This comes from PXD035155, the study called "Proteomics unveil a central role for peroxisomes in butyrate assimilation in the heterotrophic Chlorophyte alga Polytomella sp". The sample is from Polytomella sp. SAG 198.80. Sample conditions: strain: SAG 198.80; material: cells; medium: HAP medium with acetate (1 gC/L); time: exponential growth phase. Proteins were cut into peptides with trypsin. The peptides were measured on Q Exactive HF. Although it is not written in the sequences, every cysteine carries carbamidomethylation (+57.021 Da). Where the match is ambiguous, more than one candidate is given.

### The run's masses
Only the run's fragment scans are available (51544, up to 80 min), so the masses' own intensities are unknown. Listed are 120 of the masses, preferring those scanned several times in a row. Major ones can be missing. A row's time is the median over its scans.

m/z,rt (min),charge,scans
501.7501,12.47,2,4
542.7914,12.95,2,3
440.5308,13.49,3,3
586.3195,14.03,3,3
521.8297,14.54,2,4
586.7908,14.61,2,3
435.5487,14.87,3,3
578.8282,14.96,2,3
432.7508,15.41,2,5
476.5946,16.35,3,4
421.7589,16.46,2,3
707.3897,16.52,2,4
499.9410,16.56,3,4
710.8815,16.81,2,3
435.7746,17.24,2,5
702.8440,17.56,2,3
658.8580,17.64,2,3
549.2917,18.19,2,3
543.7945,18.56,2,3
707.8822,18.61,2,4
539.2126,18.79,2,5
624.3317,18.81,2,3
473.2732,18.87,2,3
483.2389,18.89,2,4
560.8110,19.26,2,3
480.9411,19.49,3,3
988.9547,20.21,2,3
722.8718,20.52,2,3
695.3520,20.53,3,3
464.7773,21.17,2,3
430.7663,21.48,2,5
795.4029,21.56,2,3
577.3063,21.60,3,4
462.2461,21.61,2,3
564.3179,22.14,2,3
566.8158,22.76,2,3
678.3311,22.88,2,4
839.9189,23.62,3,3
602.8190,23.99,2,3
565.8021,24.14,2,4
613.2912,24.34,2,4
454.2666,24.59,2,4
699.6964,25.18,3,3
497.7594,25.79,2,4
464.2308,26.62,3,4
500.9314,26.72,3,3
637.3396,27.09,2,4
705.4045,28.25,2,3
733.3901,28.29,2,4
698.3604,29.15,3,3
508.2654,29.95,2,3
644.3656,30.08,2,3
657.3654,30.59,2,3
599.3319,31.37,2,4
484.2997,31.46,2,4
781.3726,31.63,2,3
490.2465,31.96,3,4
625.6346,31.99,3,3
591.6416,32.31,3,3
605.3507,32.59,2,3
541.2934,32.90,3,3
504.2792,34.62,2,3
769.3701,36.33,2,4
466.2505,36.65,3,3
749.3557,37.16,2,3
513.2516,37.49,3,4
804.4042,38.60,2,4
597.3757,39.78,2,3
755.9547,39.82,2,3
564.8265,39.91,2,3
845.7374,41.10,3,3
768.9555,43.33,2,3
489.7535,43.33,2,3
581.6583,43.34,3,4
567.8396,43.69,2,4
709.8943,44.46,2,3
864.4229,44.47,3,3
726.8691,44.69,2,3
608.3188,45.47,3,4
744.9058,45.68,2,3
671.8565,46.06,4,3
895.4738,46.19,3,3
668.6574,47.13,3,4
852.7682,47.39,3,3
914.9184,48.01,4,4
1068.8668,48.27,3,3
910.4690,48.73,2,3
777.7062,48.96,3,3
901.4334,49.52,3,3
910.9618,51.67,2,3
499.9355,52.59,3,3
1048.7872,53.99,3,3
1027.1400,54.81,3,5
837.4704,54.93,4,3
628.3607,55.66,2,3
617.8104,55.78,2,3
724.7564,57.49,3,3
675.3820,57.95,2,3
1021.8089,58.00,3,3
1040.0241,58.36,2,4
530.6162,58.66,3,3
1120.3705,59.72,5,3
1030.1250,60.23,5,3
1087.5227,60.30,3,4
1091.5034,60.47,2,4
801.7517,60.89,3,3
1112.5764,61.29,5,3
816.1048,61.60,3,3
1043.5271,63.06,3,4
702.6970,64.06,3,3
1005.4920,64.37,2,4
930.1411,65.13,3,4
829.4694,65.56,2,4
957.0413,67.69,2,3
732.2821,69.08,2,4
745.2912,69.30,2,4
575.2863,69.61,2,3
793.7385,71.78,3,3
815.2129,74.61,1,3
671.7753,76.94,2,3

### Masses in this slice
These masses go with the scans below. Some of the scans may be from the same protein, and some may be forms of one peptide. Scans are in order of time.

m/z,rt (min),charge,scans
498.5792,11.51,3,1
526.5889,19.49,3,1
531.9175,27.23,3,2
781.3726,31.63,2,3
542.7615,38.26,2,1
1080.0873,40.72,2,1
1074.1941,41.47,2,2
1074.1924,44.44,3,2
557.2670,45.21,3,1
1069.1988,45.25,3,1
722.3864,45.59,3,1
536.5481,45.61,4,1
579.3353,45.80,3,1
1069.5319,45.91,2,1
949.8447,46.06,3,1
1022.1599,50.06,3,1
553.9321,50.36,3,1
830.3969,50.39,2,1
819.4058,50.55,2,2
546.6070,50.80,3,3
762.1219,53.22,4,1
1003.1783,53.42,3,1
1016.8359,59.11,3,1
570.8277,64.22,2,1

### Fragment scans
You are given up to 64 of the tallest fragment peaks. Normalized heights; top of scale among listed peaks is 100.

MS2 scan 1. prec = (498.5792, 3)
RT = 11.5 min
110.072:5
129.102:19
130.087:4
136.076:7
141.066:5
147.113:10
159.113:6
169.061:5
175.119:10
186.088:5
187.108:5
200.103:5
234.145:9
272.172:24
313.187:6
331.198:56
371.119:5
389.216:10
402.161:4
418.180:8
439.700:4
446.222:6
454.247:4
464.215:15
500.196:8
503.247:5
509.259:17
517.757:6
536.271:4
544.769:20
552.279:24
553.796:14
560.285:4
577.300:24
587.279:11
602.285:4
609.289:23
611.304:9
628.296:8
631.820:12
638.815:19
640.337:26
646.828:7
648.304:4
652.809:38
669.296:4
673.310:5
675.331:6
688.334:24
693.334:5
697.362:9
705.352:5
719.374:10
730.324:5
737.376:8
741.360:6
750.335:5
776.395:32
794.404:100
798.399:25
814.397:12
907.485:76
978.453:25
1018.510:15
Peptide: ANSDAQLGKYDPSK, 99%
Ion assignments: y(1)-H2O+ at 129.102; y(1)-NH3+ at 130.087; Imm-Y at 136.076; y(1)+ at 147.113; b(2)-NH3+ at 169.061; b(2)+ at 186.088; int(AQ) at 200.103; y(2)+ at 234.145; y(3)-H2O+ at 313.187; y(3)+ at 331.198; b(4)-NH3+ at 371.119; int(SDAQ) at 402.161; y(4)+ at 446.222; y(8)++ at 454.247; int(GKYD) at 464.215; y(10)++ at 553.796; y(5)+ at 609.289; y(11)++ at 611.304; y(6)-H2O+ at 719.374; y(6)+ at 737.376; y(7)-H2O+ at 776.395; y(7)+ at 794.404; y(8)+ at 907.485

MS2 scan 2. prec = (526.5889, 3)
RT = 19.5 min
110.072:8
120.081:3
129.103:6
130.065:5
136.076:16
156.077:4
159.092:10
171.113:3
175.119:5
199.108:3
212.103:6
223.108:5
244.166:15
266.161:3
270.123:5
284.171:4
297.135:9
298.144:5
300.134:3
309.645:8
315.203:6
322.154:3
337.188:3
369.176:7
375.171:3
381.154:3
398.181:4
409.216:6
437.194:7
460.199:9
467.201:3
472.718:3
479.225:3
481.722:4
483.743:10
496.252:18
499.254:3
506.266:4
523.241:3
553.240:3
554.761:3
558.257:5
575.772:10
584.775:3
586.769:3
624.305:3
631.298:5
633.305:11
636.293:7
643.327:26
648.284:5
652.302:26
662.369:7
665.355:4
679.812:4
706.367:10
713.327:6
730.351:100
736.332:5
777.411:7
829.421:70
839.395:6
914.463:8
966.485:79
Peptide: TPNPW(ox)HVSFSYAR, 75%
Ion assignments: Imm-H at 110.072; Imm-F at 120.081; Imm-Y at 136.076; Imm-W at 159.092; a(2)+ at 171.113; y(1)+ at 175.119; b(2)+ at 199.108; int(PN) at 212.103; int(PW(ox)) at 300.134; b(6)++ at 375.171; y(3)+ at 409.216; int(PW(ox)H) at 437.194; y(4)-NH3+ at 479.225; y(8)++ at 483.743; y(4)+ at 496.252; y(9)-H2O++ at 575.772; y(9)++ at 584.775; y(10)-H2O++ at 624.305; y(10)++ at 633.305; y(5)+ at 643.327; y(6)-NH3+ at 713.327; y(6)+ at 730.351; y(7)+ at 829.421; y(8)+ at 966.485

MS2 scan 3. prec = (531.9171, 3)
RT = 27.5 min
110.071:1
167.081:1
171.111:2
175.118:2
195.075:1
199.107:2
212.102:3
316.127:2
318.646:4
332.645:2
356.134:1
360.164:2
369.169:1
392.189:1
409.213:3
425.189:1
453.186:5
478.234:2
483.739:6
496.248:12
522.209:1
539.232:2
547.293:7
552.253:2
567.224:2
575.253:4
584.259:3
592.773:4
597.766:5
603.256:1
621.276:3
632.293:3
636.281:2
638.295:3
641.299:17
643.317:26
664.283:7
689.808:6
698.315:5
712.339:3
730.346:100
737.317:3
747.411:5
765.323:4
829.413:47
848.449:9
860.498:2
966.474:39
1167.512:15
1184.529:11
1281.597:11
Peptide: TPNPW(diox)HVSFSYAR, 90%
Ion assignments: Imm-H at 110.071; a(2)+ at 171.111; y(1)+ at 175.118; b(2)+ at 199.107; int(PN) at 212.102; int(PW(diox)) at 316.127; int(W(diox)H) at 356.134; b(4)-H2O+ at 392.189; y(3)+ at 409.213; int(PW(diox)H) at 453.186; y(4)-H2O+ at 478.234; y(8)++ at 483.739; y(4)+ at 496.248; int(PW(diox)HV) at 552.253; int(NPW(diox)H) at 567.224; b(10)-H2O++ at 584.259; y(9)++ at 592.773; y(10)-H2O++ at 632.293; y(10)++ at 641.299; y(5)+ at 643.317; int(PNPW(diox)H) at 664.283; y(11)-NH3++ at 689.808; y(11)++ at 698.315; y(6)-H2O+ at 712.339; y(6)+ at 730.346; b(6)+ at 765.323; y(7)+ at 829.413; y(8)+ at 966.474; b(10)-H2O+ at 1167.512; y(9)+ at 1184.529; y(10)+ at 1281.597

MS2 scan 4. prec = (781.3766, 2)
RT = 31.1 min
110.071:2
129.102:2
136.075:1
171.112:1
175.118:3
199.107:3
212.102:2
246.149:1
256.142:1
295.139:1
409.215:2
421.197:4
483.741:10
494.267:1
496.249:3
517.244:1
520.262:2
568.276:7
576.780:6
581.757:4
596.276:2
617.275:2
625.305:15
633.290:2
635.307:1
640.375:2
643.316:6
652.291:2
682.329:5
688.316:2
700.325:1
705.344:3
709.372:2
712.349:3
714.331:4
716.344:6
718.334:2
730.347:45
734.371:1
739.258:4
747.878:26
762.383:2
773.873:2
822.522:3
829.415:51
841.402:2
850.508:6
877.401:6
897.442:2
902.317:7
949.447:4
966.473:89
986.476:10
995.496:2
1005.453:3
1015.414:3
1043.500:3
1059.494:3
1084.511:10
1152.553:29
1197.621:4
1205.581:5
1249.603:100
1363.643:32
Relative to scan 3, the neutral mass is about 31.99 Da lighter. Shared peaks include that scan's y(1)+, y(3)+, y(4)+, y(5)+, y(6)+, y(7)+, y(8)+ and y(8)++. Shifted by that mass, divided by the ion's charge: that scan's y(9)+ to 1152.553, y(9)++ to 576.780, y(10)+ to 1249.603, y(10)++ to 625.305, y(11)++ to 682.329.
Peptide: TPNPWHVSFSYAR, 99%
Ion assignments: Imm-H at 110.071; Imm-Y at 136.075; a(2)+ at 171.112; y(1)+ at 175.118; b(2)+ at 199.107; int(PN) at 212.102; b(3)-H2O+ at 295.139; y(3)+ at 409.215; int(PWH) at 421.197; y(8)++ at 483.741; y(4)+ at 496.249; int(PWHV) at 520.262; y(9)++ at 576.780; b(5)+ at 596.276; y(10)++ at 625.305; y(5)+ at 643.316; y(11)++ at 682.329; y(6)+ at 730.347; y(7)+ at 829.415; y(8)-NH3+ at 949.447; y(8)+ at 966.473; y(9)+ at 1152.553; y(10)+ at 1249.603; y(11)+ at 1363.643

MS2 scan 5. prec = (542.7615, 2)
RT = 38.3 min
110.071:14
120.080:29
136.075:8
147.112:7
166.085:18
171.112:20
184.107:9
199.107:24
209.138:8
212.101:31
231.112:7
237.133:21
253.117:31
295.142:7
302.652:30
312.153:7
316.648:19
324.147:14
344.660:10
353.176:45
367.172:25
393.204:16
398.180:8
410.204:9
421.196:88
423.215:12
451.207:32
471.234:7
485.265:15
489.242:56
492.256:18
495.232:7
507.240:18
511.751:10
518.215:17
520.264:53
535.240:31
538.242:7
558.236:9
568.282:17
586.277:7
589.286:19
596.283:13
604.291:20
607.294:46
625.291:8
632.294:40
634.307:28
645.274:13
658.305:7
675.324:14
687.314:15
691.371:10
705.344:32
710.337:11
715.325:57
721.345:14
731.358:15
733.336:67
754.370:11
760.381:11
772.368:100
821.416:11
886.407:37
Relative to scan 4, this peptide measures about 477.23 Da lighter. Recurring here: that scan's b(2)+ and b(5)+. Moved by the same mass: scan 4's y(5)+ to 166.085 (y(1)+ here), y(6)+ to 253.117 (y(2)+ here), y(8)+ to 489.242 (y(4)+ here), y(9)+ to 675.324 (y(5)+ here), y(10)+ to 772.368 (y(6)+ here).
Peptide: TPNPWHVSF, 99%
Ion assignments: Imm-H at 110.071; Imm-F at 120.080; y(1)+ at 166.085; a(2)+ at 171.112; b(2)+ at 199.107; y(2)+ at 253.117; b(3)-H2O+ at 295.142; b(6)++ at 367.172; int(NPW) at 398.180; b(4)+ at 410.204; int(PWH) at 421.196; int(WHV) at 423.215; y(4)-H2O+ at 471.234; y(4)+ at 489.242; int(PNPW) at 495.232; int(PWHV) at 520.264; int(NPWH) at 535.240; a(5)+ at 568.282; b(5)+ at 596.283; int(PWHVS) at 607.294; int(PNPWH) at 632.294; y(5)+ at 675.324; a(6)+ at 705.344; b(6)-H2O+ at 715.325; int(PNPWHV) at 731.358; b(6)+ at 733.336; y(6)-H2O+ at 754.370; y(6)+ at 772.368; y(7)+ at 886.407

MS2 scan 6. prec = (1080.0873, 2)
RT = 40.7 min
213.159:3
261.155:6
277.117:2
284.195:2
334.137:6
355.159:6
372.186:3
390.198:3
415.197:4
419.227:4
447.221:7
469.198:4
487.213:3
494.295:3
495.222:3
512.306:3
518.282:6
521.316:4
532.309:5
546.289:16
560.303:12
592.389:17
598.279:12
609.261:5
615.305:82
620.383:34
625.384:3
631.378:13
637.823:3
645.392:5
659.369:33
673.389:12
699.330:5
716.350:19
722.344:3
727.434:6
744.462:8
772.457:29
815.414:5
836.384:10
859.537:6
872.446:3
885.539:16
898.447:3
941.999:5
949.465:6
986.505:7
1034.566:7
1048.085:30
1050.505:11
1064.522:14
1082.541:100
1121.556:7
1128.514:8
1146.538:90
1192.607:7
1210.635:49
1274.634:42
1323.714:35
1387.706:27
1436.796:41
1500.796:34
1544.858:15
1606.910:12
Peptide: VLFEGILLKPSM(ox)VTPGAENK, 99%
Ion assignments: b(2)+ at 213.159; y(2)+ at 261.155; int(FE) at 277.117; int(GIL) at 284.195; int(FEG) at 334.137; int(PGAE) at 355.159; y(3)-H2O+ at 372.186; y(3)+ at 390.198; int(LFEG) at 447.221; int(PGAEN) at 469.198; b(5)+ at 546.289; y(6)-NH3+ at 598.279; y(6)+ at 615.305; a(6)+ at 631.378; y(12)++ at 637.823; b(6)+ at 659.369; y(7)-NH3+ at 699.330; y(7)+ at 716.350; a(7)+ at 744.462; b(7)+ at 772.457; y(8)+ at 815.414; b(8)+ at 885.539; precursor-CH4SO++ at 1048.085; y(11)-CH4SO+ at 1082.541; y(11)-H2O+ at 1128.514; y(11)+ at 1146.538; y(12)-CH4SO+ at 1210.635; y(12)+ at 1274.634; y(13)-CH4SO+ at 1323.714; y(13)+ at 1387.706; y(14)-CH4SO+ at 1436.796; y(14)+ at 1500.796; b(14)+ at 1544.858; y(16)-CH4SO+ at 1606.910

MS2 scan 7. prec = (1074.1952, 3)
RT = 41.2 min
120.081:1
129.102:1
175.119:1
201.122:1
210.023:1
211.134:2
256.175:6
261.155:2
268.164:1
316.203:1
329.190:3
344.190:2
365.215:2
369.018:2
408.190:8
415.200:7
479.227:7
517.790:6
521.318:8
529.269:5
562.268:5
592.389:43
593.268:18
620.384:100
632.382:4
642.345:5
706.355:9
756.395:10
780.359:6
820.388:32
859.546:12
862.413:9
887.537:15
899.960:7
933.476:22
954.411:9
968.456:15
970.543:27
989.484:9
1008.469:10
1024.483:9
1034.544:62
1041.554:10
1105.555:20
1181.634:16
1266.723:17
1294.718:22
Peptide: RVPPAVPGIM(ox)FLSGGQSEM(ox)EATLNLNSMNK, 99%
Ion assignments: b(2)-NH3++ at 120.081; y(1)-H2O+ at 129.102; int(LS) at 201.122; b(2)+ at 256.175; y(2)+ at 261.155; int(PAV) at 268.164; int(VPPA) at 365.215; int(IM(ox)F) at 408.190; int(PGIM(ox)) at 415.200; y(4)+ at 479.227; b(10)++ at 517.790; b(5)+ at 521.318; int(PGIM(ox)F) at 562.268; a(6)+ at 592.389; y(5)+ at 593.268; b(6)+ at 620.384; y(6)+ at 706.355; y(7)+ at 820.388; a(9)+ at 859.546; b(9)+ at 887.537; y(8)+ at 933.476; y(9)+ at 1034.544; y(10)+ at 1105.555; b(11)+ at 1181.634; a(12)+ at 1266.723; b(12)+ at 1294.718

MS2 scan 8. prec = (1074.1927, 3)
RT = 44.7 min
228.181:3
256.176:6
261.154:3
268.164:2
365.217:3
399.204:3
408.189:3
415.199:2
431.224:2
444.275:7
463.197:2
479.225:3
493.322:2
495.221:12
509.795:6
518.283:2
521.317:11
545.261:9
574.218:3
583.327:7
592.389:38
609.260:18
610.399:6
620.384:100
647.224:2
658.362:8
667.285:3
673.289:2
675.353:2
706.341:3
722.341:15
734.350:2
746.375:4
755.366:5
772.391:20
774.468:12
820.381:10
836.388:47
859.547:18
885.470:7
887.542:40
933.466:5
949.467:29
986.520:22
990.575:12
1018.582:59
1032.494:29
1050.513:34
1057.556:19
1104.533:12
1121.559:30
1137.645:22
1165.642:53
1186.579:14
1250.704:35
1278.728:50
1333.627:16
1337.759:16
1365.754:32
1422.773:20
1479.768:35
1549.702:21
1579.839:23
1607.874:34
Same precursor as scan 7, but 4 min later. A modification may sit on another residue here, which would move the fragments between the two sites. The peaks in common include scan 7's b(2)+, b(5)+, b(6)+, b(9)+ and y(2)+.
Peptide: RVPPAVPGIMFLSGGQSEM(ox)EATLNLNSM(ox)NK, 99%
Ion assignments: a(2)+ at 228.181; b(2)+ at 256.176; y(2)+ at 261.154; int(PAV) at 268.164; int(VPPA) at 365.217; int(PGIM) at 399.204; y(3)+ at 408.189; y(4)-CH4SO+ at 431.224; b(9)++ at 444.275; a(5)+ at 493.322; y(4)+ at 495.221; b(10)++ at 509.795; b(5)+ at 521.317; y(5)-CH4SO+ at 545.261; b(11)++ at 583.327; a(6)+ at 592.389; y(5)+ at 609.260; b(6)+ at 620.384; y(6)+ at 722.341; y(7)-CH4SO+ at 772.391; b(8)+ at 774.468; y(7)+ at 836.388; a(9)+ at 859.547; y(8)-CH4SO+ at 885.470; b(9)+ at 887.542; y(8)+ at 949.467; y(9)-CH4SO+ at 986.520; b(10)+ at 1018.582; y(9)-H2O+ at 1032.494; y(9)+ at 1050.513; y(10)-CH4SO+ at 1057.556; y(10)-NH3+ at 1104.533; y(10)+ at 1121.559; b(11)+ at 1165.642; b(12)+ at 1278.728; y(12)-CH4SO+ at 1333.627; b(13)+ at 1365.754; b(14)+ at 1422.773; y(14)-CH4SO+ at 1549.702; b(16)+ at 1607.874

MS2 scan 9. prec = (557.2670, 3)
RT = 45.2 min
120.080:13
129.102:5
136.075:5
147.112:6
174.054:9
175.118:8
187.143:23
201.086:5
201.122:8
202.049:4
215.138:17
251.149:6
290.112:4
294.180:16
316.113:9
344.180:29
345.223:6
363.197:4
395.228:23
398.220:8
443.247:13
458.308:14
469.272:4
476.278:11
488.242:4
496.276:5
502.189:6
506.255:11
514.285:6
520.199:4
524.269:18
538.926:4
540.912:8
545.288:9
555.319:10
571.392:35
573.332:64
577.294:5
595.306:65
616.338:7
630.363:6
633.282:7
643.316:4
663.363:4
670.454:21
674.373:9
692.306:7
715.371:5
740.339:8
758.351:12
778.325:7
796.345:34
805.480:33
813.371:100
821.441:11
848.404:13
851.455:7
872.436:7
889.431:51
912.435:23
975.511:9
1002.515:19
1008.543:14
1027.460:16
Peptide: TLEVAEDVW(diox)AETFK, 90%
Ion assignments: Imm-F at 120.080; y(1)-H2O+ at 129.102; y(1)+ at 147.112; a(2)+ at 187.143; int(AE) at 201.086; b(2)+ at 215.138; int(W(diox)A) at 290.112; y(2)+ at 294.180; int(AED) at 316.113; b(3)+ at 344.180; y(3)+ at 395.228; b(4)+ at 443.247; b(5)-H2O+ at 496.276; y(4)-H2O+ at 506.255; b(5)+ at 514.285; int(W(diox)AET) at 520.199; y(4)+ at 524.269; y(5)-H2O+ at 577.294; y(5)+ at 595.306; b(7)-H2O+ at 740.339; b(7)+ at 758.351; y(6)-NH3+ at 796.345; y(6)+ at 813.371; y(7)+ at 912.435; y(8)+ at 1027.460

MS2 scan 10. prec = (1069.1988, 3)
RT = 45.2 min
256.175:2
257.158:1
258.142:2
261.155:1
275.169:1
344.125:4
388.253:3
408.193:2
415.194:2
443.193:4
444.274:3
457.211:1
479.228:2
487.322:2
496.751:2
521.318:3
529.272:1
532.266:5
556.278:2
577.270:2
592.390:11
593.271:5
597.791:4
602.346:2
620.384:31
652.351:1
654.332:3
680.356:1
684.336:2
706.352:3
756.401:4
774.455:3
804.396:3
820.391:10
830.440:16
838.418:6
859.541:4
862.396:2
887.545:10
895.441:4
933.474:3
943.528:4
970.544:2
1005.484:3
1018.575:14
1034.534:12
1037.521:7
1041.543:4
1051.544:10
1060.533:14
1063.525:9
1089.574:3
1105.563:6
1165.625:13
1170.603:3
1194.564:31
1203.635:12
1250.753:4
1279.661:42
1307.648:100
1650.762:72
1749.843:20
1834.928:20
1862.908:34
Peptide: RVPPAVPGIMFLSGGQSEM(ox)EATLNLNSMNK picked at isotope +1, 85%
Ion assignments: b(2)+ at 256.175; y(2)+ at 261.155; b(9)++ at 444.274; y(4)+ at 479.228; b(5)+ at 521.318; a(6)+ at 592.390; y(5)+ at 593.271; b(6)+ at 620.384; y(6)+ at 706.352; b(8)+ at 774.455; y(7)+ at 820.391; b(9)+ at 887.545; y(8)+ at 933.474; b(10)+ at 1018.575; y(9)+ at 1034.534; y(10)+ at 1105.563

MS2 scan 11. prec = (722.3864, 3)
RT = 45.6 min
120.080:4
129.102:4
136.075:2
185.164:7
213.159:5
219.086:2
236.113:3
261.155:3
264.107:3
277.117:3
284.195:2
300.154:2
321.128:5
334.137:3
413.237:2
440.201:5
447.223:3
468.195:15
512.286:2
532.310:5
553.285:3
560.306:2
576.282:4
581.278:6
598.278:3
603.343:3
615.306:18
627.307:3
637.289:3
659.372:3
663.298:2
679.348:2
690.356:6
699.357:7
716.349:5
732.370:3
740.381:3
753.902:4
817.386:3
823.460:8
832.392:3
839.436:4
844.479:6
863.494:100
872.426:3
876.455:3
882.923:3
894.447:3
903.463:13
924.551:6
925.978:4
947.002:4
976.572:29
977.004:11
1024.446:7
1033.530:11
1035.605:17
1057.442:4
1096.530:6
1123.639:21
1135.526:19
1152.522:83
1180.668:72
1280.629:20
Peptide: VLFEGILLKPSMVTPGAENK with a sodium ion in place of a proton (+21.982 Da) (unlocalised), 40%
Ion assignments: Imm-F at 120.080; y(1)-H2O+ at 129.102; a(2)+ at 185.164; b(2)+ at 213.159; y(2)+ at 261.155; int(GIL) at 284.195; int(EGI) at 300.154; int(FEG) at 334.137; int(EGIL) at 413.237; int(LFEG) at 447.223; y(6)+ at 637.289; b(6)+ at 659.372; y(14)++ at 753.902; y(17)++ at 903.463; y(18)++ at 977.004; y(19)++ at 1033.530; y(11)+ at 1152.522; b(11)-NH3+ at 1180.668; y(12)+ at 1280.629

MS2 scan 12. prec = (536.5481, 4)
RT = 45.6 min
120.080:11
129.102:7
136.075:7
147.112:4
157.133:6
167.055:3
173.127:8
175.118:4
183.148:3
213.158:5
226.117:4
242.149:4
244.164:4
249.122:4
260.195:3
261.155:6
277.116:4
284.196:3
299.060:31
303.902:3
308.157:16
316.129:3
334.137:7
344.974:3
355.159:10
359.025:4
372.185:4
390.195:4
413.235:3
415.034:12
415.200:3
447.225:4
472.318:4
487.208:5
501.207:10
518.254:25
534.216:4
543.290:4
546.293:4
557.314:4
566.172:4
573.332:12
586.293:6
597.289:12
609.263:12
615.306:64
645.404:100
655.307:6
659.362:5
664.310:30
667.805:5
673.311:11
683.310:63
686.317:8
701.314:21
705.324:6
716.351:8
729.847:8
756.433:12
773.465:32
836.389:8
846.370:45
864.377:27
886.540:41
Against scan 6, the neutral mass is about 16.00 Da lighter. The peaks in common include that scan's b(2)+, b(5)+, y(2)+, y(3)+, y(6)+ and y(7)+.
Peptide: VLFEGILLKPSMVTPGAENK, 90%
Ion assignments: Imm-F at 120.080; y(1)-H2O+ at 129.102; y(1)+ at 147.112; b(2)+ at 213.158; int(PGA) at 226.117; y(2)+ at 261.155; int(GIL) at 284.196; y(6)++ at 308.157; int(PSM) at 316.129; int(FEG) at 334.137; int(PGAE) at 355.159; y(3)-H2O+ at 372.185; y(3)+ at 390.195; int(EGIL) at 413.235; int(PSMV) at 415.200; y(5)+ at 518.254; b(5)+ at 546.293; y(6)-H2O+ at 597.289; y(6)+ at 615.306; y(7)+ at 716.351; b(14)-NH3++ at 756.433

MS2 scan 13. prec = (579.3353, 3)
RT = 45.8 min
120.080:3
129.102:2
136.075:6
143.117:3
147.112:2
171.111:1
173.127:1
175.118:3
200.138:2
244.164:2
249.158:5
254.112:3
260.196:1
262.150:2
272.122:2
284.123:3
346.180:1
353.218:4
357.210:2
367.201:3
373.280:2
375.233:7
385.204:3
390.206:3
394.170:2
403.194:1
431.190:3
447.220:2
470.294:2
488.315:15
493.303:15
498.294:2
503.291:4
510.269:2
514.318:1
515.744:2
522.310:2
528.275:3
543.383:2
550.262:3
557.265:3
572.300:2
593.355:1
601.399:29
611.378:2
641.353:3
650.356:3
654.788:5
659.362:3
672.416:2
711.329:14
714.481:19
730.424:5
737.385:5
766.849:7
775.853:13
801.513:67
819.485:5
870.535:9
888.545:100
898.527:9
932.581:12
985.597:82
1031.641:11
Peptide: YLADNKVLFEGILLK, 45%; or YLADNKVIFEGILLK, 45%
Mass alone cannot separate the I and L versions.
Ion assignments (first sequence): Imm-F at 120.080; y(1)-H2O+ at 129.102; Imm-Y at 136.075; y(1)+ at 147.112; a(2)+ at 249.158; y(2)+ at 260.196; y(3)+ at 373.280; y(5)+ at 543.383; y(6)+ at 672.416; y(13)++ at 730.424; y(7)+ at 819.485; y(8)+ at 932.581; y(9)+ at 1031.641

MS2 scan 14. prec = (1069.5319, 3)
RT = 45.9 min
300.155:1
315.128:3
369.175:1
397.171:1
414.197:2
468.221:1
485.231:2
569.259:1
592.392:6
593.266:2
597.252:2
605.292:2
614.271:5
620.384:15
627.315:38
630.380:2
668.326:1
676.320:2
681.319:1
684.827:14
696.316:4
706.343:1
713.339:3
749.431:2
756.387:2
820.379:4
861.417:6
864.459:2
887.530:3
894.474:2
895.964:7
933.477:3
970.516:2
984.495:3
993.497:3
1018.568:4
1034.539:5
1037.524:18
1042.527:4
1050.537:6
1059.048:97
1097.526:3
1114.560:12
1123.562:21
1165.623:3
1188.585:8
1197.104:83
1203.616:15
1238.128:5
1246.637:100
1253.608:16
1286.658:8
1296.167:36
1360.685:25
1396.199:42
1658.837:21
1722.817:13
Peptide: RVPPAVPGIMFLSGGQSEM(ox)EATLNLNSMNK picked at isotope +2, 70%; or RVPPAVPGIM(ox)FLSGGQSEMEATLNLNSMNK picked at isotope +2, 15%
The site of the modification is ambiguous.
Ion assignments (first sequence): a(6)+ at 592.392; y(5)+ at 593.266; b(6)+ at 620.384; y(6)+ at 706.343; y(7)+ at 820.379; b(9)+ at 887.530; y(8)+ at 933.477; b(10)+ at 1018.568; y(9)+ at 1034.539; b(20)++ at 1050.537

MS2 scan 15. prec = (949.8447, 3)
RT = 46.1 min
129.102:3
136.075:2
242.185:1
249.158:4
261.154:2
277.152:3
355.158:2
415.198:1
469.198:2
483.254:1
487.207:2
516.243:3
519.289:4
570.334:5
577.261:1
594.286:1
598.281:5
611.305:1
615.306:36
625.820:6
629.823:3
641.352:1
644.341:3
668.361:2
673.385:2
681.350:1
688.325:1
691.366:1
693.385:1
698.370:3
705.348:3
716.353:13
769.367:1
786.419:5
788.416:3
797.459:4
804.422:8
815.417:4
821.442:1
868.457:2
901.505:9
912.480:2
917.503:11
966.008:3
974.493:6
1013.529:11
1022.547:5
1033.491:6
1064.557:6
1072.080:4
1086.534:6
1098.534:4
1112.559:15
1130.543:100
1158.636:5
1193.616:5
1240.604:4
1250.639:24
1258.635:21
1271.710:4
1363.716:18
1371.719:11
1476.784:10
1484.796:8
Against scan 12, the neutral mass is about 704.35 Da heavier. Shared peaks include that scan's y(2)+, y(6)+ and y(7)+. Moved by the same mass: that scan's b(2)+ to 917.503 (b(8)+ here), b(5)+ to 1250.639 (b(11)+ here).
Peptide: YLADNKVLFEGILLKPSMVTPGAENK, 99%
Ion assignments: y(1)-H2O+ at 129.102; Imm-Y at 136.075; int(LK) at 242.185; a(2)+ at 249.158; y(2)+ at 261.154; b(2)+ at 277.152; int(PGAE) at 355.158; int(PSMV) at 415.198; int(PGAEN) at 469.198; int(PSMVT) at 516.243; b(5)+ at 577.261; y(6)-NH3+ at 598.281; y(6)+ at 615.306; b(11)++ at 625.820; y(12)++ at 629.823; b(6)-NH3+ at 688.325; b(6)+ at 705.348; y(7)+ at 716.353; b(7)-H2O+ at 786.419; b(7)+ at 804.422; y(8)+ at 815.417; b(8)+ at 917.503; y(18)++ at 966.008; y(19)++ at 1022.547; y(10)+ at 1033.491; b(9)+ at 1064.557; y(20)++ at 1072.080; y(11)+ at 1130.543; b(10)+ at 1193.616; b(11)+ at 1250.639; y(12)+ at 1258.635; b(12)+ at 1363.716; y(13)+ at 1371.719; b(13)+ at 1476.784; y(14)+ at 1484.796

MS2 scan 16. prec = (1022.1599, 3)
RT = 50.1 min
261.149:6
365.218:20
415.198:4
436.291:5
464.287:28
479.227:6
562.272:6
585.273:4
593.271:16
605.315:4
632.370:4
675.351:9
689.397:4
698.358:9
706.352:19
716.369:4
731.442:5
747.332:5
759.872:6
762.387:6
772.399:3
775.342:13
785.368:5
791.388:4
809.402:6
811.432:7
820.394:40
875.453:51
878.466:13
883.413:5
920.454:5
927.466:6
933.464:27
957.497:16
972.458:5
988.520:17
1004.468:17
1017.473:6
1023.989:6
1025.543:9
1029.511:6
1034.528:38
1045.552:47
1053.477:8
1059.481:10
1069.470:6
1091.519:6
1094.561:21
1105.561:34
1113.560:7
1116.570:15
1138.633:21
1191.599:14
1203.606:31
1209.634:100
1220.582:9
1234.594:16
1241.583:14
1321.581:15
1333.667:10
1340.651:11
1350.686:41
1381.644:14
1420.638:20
Relative to scan 8, this peptide measures about 156.10 Da lighter. Moved by the same mass: scan 8's b(5)+ to 365.218 (b(4)+ here), b(6)+ to 464.287 (b(5)+ here), b(9)+ to 731.442 (b(8)+ here).
Peptide: VPPAVPGIM(ox)FLSGGQSEM(ox)EATLNLNSMNK, 99%
Ion assignments: b(4)+ at 365.218; int(PGIM(ox)) at 415.198; a(5)+ at 436.291; b(5)+ at 464.287; y(4)+ at 479.227; y(5)+ at 593.271; int(PGIM(ox)FL) at 675.351; y(6)+ at 706.352; b(8)+ at 731.442; y(13)-NH3++ at 747.332; y(7)+ at 820.394; b(9)+ at 878.466; y(8)+ at 933.464; b(10)+ at 1025.543; y(9)+ at 1034.528; y(10)+ at 1105.561; b(11)+ at 1138.633; y(11)+ at 1234.594; y(12)+ at 1381.644

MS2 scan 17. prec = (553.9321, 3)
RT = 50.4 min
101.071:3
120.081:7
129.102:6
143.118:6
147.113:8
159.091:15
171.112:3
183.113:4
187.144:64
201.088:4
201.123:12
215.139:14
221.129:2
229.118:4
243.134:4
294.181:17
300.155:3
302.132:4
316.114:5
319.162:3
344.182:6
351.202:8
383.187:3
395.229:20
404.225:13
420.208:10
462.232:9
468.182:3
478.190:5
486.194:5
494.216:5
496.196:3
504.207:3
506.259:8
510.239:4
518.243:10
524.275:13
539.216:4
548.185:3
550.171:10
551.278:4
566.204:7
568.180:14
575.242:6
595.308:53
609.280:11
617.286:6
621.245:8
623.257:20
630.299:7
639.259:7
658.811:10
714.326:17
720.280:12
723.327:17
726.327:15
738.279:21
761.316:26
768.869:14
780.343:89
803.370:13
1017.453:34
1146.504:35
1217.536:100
Against scan 9, the neutral mass is about 10.00 Da lighter. Shared peaks include that scan's b(2)+, b(3)+, y(1)+, y(2)+, y(3)+, y(4)+ and y(5)+. Moved by the same mass: that scan's y(8)+ to 1017.453.
Peptide: TLEVAEDVWAETFK and a sodium ion in place of a proton (+21.982 Da), position not fixed by the fragments, 90%
Ion assignments: Imm-F at 120.081; y(1)-H2O+ at 129.102; int(VA-CO) at 143.118; y(1)+ at 147.113; Imm-W at 159.091; int(VA) at 171.112; a(2)+ at 187.144; int(AE) at 201.088; int(EV-CO) at 201.123; b(2)+ at 215.139; int(EV) at 229.118; int(LE) at 243.134; y(2)+ at 294.181; int(EVA) at 300.155; b(3)+ at 344.182; y(3)+ at 395.229; y(4)-H2O+ at 506.259; y(4)+ at 524.275; y(5)+ at 595.308; y(10)++ at 609.280; y(11)++ at 658.811; y(12)-H2O++ at 714.326; y(12)++ at 723.327; b(7)+ at 780.343; y(8)+ at 1017.453; y(9)+ at 1146.504; y(10)+ at 1217.536

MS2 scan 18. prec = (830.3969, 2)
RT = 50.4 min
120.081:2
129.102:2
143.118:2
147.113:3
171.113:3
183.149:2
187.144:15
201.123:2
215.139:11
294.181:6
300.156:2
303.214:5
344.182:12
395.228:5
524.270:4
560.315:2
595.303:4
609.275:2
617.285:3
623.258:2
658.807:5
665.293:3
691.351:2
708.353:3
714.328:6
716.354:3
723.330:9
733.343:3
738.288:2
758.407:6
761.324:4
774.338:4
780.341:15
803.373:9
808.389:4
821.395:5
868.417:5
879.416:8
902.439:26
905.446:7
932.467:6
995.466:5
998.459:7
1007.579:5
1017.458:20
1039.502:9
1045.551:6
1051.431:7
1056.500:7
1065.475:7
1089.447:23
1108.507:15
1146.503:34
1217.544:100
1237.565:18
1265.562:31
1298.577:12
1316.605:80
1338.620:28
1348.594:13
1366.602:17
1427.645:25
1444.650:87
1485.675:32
Same neutral mass as scan 17, in a different charge state and at about the same time. The peaks in common include scan 17's y(4)+, y(5)+, y(8)+, y(9)+, y(10)+, y(10)++, y(11)++ and y(12)++.
Peptide: TLEVAEDVWAETFK + a sodium ion in place of a proton (+21.982 Da) (site open), 90%
Ion assignments: Imm-F at 120.081; y(1)-H2O+ at 129.102; int(VA-CO) at 143.118; y(1)+ at 147.113; int(VA) at 171.113; a(2)+ at 187.144; b(2)+ at 215.139; y(2)+ at 294.181; int(EVA) at 300.156; b(3)+ at 344.182; y(3)+ at 395.228; y(4)+ at 524.270; y(5)+ at 595.303; y(10)++ at 609.275; y(11)++ at 658.807; y(12)-H2O++ at 714.328; y(12)++ at 723.330; b(7)+ at 780.341; precursor-H2O++ at 821.395; y(8)+ at 1017.458; b(9)+ at 1065.475; y(9)+ at 1146.503; y(10)+ at 1217.544; a(11)+ at 1237.565; b(11)+ at 1265.562; y(11)+ at 1316.605; a(12)+ at 1338.620; b(12)-H2O+ at 1348.594; b(12)+ at 1366.602; y(12)-H2O+ at 1427.645

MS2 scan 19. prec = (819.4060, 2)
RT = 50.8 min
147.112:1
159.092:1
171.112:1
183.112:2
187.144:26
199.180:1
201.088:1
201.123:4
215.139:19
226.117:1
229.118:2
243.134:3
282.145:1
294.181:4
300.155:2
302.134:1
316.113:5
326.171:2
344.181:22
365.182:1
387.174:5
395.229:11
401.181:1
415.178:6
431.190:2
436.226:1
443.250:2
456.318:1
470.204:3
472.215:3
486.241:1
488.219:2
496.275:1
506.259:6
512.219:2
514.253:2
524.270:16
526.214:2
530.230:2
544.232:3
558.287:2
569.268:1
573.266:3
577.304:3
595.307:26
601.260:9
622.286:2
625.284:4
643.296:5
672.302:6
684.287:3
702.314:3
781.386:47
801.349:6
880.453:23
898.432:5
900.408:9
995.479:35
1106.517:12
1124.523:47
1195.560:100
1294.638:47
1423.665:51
Against scan 17, the neutral mass is about 21.98 Da lighter. Shared peaks include that scan's b(2)+, b(3)+, y(1)+, y(2)+, y(3)+, y(4)+ and y(5)+. Moved by the same mass: scan 17's y(8)+ to 995.479, y(9)+ to 1124.523, y(10)+ to 1195.560.
Peptide: TLEVAEDVWAETFK, 99%
Ion assignments: y(1)+ at 147.112; Imm-W at 159.092; int(VA) at 171.112; a(2)+ at 187.144; int(AE) at 201.088; int(EV-CO) at 201.123; b(2)+ at 215.139; int(EV) at 229.118; int(LE) at 243.134; int(EVA-H2O) at 282.145; y(2)+ at 294.181; int(EVA) at 300.155; int(AET) at 302.134; int(AED) at 316.113; b(3)-H2O+ at 326.171; b(3)+ at 344.181; y(3)+ at 395.229; int(DVW) at 401.181; b(4)+ at 443.250; int(DVWA) at 472.215; b(5)-H2O+ at 496.275; y(4)-H2O+ at 506.259; y(4)+ at 524.270; y(5)+ at 595.307; y(6)+ at 781.386; y(7)+ at 880.453; y(8)+ at 995.479; y(9)-H2O+ at 1106.517; y(9)+ at 1124.523; y(10)+ at 1195.560; y(11)+ at 1294.638; y(12)+ at 1423.665

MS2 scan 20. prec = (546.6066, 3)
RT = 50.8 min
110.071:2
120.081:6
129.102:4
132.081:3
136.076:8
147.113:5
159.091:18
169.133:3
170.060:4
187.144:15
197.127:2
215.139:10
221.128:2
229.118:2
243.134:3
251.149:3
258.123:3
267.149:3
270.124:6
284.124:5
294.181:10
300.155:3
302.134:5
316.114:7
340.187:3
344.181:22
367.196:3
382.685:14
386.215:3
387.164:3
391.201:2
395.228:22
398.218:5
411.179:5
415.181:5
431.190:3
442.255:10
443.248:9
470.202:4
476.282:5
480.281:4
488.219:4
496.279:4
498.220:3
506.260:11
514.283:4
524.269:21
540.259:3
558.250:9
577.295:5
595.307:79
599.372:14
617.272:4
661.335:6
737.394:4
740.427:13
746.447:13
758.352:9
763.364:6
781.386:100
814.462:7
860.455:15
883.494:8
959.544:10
Same neutral mass as scan 19, in a different charge state and at about the same time. Shared peaks include that scan's b(3)+, b(4)+, y(1)+, y(2)+, y(3)+, y(4)+, y(5)+ and y(6)+.
Peptide: TLEVAEDVWAETFK, 99%
Ion assignments: Imm-F at 120.081; y(1)-H2O+ at 129.102; y(1)+ at 147.113; Imm-W at 159.091; a(2)+ at 187.144; b(2)-H2O+ at 197.127; b(2)+ at 215.139; int(EV) at 229.118; int(LE) at 243.134; int(WA) at 258.123; int(AET-H2O) at 284.124; y(2)+ at 294.181; int(EVA) at 300.155; int(AET) at 302.134; int(AED) at 316.114; b(3)+ at 344.181; y(6)-NH3++ at 382.685; int(WAE) at 387.164; y(6)++ at 391.201; y(3)+ at 395.228; int(VAED) at 415.181; b(4)+ at 443.248; b(5)-H2O+ at 496.279; y(4)-H2O+ at 506.260; b(5)+ at 514.283; y(4)+ at 524.269; y(5)-H2O+ at 577.295; y(5)+ at 595.307; b(7)+ at 758.352; y(6)+ at 781.386

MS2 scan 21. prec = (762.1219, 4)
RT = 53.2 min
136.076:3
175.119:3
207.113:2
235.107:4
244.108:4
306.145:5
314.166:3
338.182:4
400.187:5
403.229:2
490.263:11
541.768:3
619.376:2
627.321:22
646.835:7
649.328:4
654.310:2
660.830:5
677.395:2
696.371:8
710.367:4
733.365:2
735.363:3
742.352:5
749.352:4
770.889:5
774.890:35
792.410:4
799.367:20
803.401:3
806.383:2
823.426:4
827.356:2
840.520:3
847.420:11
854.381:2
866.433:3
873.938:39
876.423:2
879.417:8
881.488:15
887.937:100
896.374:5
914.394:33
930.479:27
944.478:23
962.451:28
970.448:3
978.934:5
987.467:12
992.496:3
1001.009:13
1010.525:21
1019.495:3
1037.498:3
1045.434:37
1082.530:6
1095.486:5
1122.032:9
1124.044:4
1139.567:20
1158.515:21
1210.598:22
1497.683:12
Peptide: YAAIAQNAGLVPIVEPEILMDGDHSIDR plus a potassium ion in place of a proton (+37.956 Da), site not determined, 90%
Ion assignments: Imm-Y at 136.076; y(1)+ at 175.119; a(2)+ at 207.113; b(2)+ at 235.107; b(3)+ at 306.145; y(5)++ at 314.166; int(HSI) at 338.182; y(7)++ at 400.187; y(3)+ at 403.229; b(5)+ at 490.263; y(5)+ at 627.321; y(6)+ at 742.352; y(13)++ at 749.352; y(7)+ at 799.367; b(8)+ at 803.401; y(24)+++ at 876.423; y(8)-H2O+ at 896.374; y(8)+ at 914.394; y(17)-NH3++ at 978.934; y(17)++ at 987.467; y(9)+ at 1045.434; y(20)++ at 1122.032; y(10)+ at 1158.515; y(13)+ at 1497.683

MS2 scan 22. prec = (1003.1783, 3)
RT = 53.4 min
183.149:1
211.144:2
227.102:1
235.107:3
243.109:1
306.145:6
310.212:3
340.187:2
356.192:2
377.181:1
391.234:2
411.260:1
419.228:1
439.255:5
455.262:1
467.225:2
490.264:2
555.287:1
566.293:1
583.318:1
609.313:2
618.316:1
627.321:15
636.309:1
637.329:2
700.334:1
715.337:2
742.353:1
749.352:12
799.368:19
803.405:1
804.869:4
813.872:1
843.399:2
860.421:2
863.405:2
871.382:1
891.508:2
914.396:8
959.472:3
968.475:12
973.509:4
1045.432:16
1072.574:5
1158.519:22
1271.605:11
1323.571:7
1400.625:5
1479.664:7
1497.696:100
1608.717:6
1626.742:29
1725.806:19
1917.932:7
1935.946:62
Relative to scan 21, this peptide measures about 37.95 Da lighter. Recurring here: scan 21's y(5)+, y(6)+, y(7)+, y(8)+, y(9)+, y(10)+, y(13)+ and y(13)++. Moved by the same mass, divided by the ion's charge: that scan's y(17)++ to 968.475.
Peptide: YAAIAQNAGLVPIVEPEILMDGDHSIDR, 99%
Ion assignments: int(PI-CO) at 183.149; int(PI) at 211.144; int(EP) at 227.102; b(2)+ at 235.107; int(QN) at 243.109; b(3)+ at 306.145; int(LVP) at 310.212; int(PEI) at 340.187; int(NAGL) at 356.192; a(4)+ at 391.234; b(4)+ at 419.228; int(PIVE) at 439.255; b(5)+ at 490.264; y(5)-H2O+ at 609.313; y(5)+ at 627.321; y(11)++ at 636.309; b(7)-NH3+ at 715.337; y(6)+ at 742.353; y(13)++ at 749.352; y(7)+ at 799.368; b(8)+ at 803.405; y(14)-H2O++ at 804.869; y(14)++ at 813.872; b(9)-NH3+ at 843.399; b(9)+ at 860.421; y(15)++ at 863.405; y(8)+ at 914.396; y(17)-H2O++ at 959.472; y(17)++ at 968.475; b(10)+ at 973.509; y(9)+ at 1045.432; b(11)+ at 1072.574; y(10)+ at 1158.519; y(11)+ at 1271.605; y(13)+ at 1497.696; y(14)-H2O+ at 1608.717; y(14)+ at 1626.742; y(15)+ at 1725.806; y(17)-H2O+ at 1917.932; y(17)+ at 1935.946

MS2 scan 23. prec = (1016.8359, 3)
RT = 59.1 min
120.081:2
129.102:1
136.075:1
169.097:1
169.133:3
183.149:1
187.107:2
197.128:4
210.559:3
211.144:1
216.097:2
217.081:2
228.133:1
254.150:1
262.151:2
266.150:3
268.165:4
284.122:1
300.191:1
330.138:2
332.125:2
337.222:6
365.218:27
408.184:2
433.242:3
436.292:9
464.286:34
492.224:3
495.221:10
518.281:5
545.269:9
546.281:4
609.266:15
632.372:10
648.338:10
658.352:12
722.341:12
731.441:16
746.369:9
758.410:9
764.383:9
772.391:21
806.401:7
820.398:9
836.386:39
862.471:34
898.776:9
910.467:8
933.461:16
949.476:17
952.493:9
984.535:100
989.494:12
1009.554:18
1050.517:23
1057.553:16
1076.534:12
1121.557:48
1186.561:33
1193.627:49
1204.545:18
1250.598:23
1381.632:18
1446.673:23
Relative to scan 16, the neutral mass is about 15.97 Da lighter. Shared peaks include scan 16's b(4)+, b(5)+, b(8)+ and y(12)+. Moved by the same mass: scan 16's b(10)+ to 1009.554.
Peptide: VPPAVPGIMFLSGGQSEMEATLNLNSM(ox)NK, 99%
Ion assignments: Imm-F at 120.081; y(1)-H2O+ at 129.102; int(PA) at 169.097; a(2)+ at 169.133; b(2)+ at 197.128; int(QS) at 216.097; int(SE) at 217.081; int(LN) at 228.133; int(VPG) at 254.150; int(PPA) at 266.150; int(PAV) at 268.165; int(SGGQ) at 330.138; int(MEA) at 332.125; a(4)+ at 337.222; b(4)+ at 365.218; y(3)+ at 408.184; a(5)+ at 436.292; b(5)+ at 464.286; y(4)+ at 495.221; y(5)-CH4SO+ at 545.269; y(5)+ at 609.266; y(6)-CH4SO+ at 658.352; y(6)+ at 722.341; b(8)+ at 731.441; y(7)-CH4SO+ at 772.391; y(7)+ at 836.386; b(9)+ at 862.471; y(8)+ at 949.476; b(10)+ at 1009.554; y(9)+ at 1050.517; y(10)-CH4SO+ at 1057.553; y(10)+ at 1121.557; y(11)+ at 1250.598; y(12)+ at 1381.632; y(13)-CH4SO+ at 1446.673

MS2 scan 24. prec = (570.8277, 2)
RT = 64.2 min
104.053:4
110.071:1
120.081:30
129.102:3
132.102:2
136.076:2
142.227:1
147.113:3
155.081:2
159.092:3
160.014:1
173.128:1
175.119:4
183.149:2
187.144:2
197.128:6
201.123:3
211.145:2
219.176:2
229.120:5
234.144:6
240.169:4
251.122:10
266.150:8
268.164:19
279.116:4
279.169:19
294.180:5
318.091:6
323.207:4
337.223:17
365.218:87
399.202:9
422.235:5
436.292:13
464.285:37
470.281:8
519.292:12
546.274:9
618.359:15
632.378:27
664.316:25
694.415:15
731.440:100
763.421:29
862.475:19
Relative to scan 23, the neutral mass is about 1907.85 Da lighter. The peaks in common include that scan's b(2)+, b(4)+, b(5)+, b(8)+ and b(9)+.
Peptide: VPPAVPGIMFL, 98%
Ion assignments: Imm-M at 104.053; Imm-F at 120.081; y(1)+ at 132.102; int(PG) at 155.081; b(2)+ at 197.128; int(MF-CO) at 251.122; int(PPA) at 266.150; int(PAV) at 268.164; int(MF) at 279.116; y(2)+ at 279.169; b(3)+ at 294.180; a(4)+ at 337.223; b(4)+ at 365.218; int(PGIM) at 399.202; a(5)+ at 436.292; b(5)+ at 464.285; int(PPAVPG) at 519.292; int(PGIMF) at 546.274; b(7)+ at 618.359; b(8)+ at 731.440; b(9)+ at 862.475

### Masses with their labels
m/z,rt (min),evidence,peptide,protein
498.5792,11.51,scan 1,ANSDAQLGKYDPSK,Fructose-bisphosphate aldolase (A0A7S0USX9)
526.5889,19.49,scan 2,TPNPW(ox)HVSFSYAR (uncertain),"Fructose-bisphosphate aldolase (A0A7S0USX9), if the peptide is right"
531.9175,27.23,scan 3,TPNPW(diox)HVSFSYAR,Fructose-bisphosphate aldolase (A0A7S0USX9)
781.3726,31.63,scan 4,TPNPWHVSFSYAR,Fructose-bisphosphate aldolase (A0A7S0USX9)
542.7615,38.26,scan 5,TPNPWHVSF,Fructose-bisphosphate aldolase (A0A7S0USX9)
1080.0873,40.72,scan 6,VLFEGILLKPSM(ox)VTPGAENK,Fructose-bisphosphate aldolase (A0A7S0USX9)
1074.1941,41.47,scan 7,RVPPAVPGIM(ox)FLSGGQSEM(ox)EATLNLNSMNK,Fructose-bisphosphate aldolase (A0A7S0USX9)
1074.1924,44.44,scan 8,RVPPAVPGIMFLSGGQSEM(ox)EATLNLNSM(ox)NK,Fructose-bisphosphate aldolase (A0A7S0USX9)
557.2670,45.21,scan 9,TLEVAEDVW(diox)AETFK,Fructose-bisphosphate aldolase (A0A7S0USX9)
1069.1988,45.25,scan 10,RVPPAVPGIMFLSGGQSEM(ox)EATLNLNSMNK picked at isotope +1,Fructose-bisphosphate aldolase (A0A7S0USX9)
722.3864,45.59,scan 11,VLFEGILLKPSMVTPGAENK + a sodium ion in place of a proton (+21.982 Da) (site open) (only a guess),"Fructose-bisphosphate aldolase (A0A7S0USX9), if the peptide is right"
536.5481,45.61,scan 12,VLFEGILLKPSMVTPGAENK,Fructose-bisphosphate aldolase (A0A7S0USX9)
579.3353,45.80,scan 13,YLADNKVLFEGILLK (I or L uncertain),Fructose-bisphosphate aldolase (A0A7S0USX9)
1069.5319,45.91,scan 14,RVPPAVPGIMFLSGGQSEM(ox)EATLNLNSMNK picked at isotope +2 (site uncertain),Fructose-bisphosphate aldolase (A0A7S0USX9)
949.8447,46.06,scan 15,YLADNKVLFEGILLKPSMVTPGAENK,Fructose-bisphosphate aldolase (A0A7S0USX9)
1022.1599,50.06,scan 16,VPPAVPGIM(ox)FLSGGQSEM(ox)EATLNLNSMNK,Fructose-bisphosphate aldolase (A0A7S0USX9)
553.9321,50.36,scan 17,TLEVAEDVWAETFK + a sodium ion in place of a proton (+21.982 Da) (site open),Fructose-bisphosphate aldolase (A0A7S0USX9)
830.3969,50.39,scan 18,"TLEVAEDVWAETFK and a sodium ion in place of a proton (+21.982 Da), position not fixed by the fragments",Fructose-bisphosphate aldolase (A0A7S0USX9)
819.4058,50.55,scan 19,TLEVAEDVWAETFK,Fructose-bisphosphate aldolase (A0A7S0USX9)
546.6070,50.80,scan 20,TLEVAEDVWAETFK,Fructose-bisphosphate aldolase (A0A7S0USX9)
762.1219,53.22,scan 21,"YAAIAQNAGLVPIVEPEILMDGDHSIDR plus a potassium ion in place of a proton (+37.956 Da), site not determined",Fructose-bisphosphate aldolase (A0A7S0USX9)
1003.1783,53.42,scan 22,YAAIAQNAGLVPIVEPEILMDGDHSIDR,Fructose-bisphosphate aldolase (A0A7S0USX9)
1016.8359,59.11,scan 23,VPPAVPGIMFLSGGQSEMEATLNLNSM(ox)NK,Fructose-bisphosphate aldolase (A0A7S0USX9)
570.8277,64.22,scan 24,VPPAVPGIMFL,Fructose-bisphosphate aldolase (A0A7S0USX9)

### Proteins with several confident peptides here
- Scans 1, 3, 4, 5, 6, 7, 8, 9, 10, 12, 13, 14, 15, 16, 17, 18, 19, 20, 21, 22, 23 and 24: 11 peptides of Fructose-bisphosphate aldolase (PPAR00522_LOCUS4779, A0A7S0USX9, Polytomella parva). These scans cover residues 33-100, 119-161 and 191-204 of its 220 residues. Scans 2 and 11 may belong here too.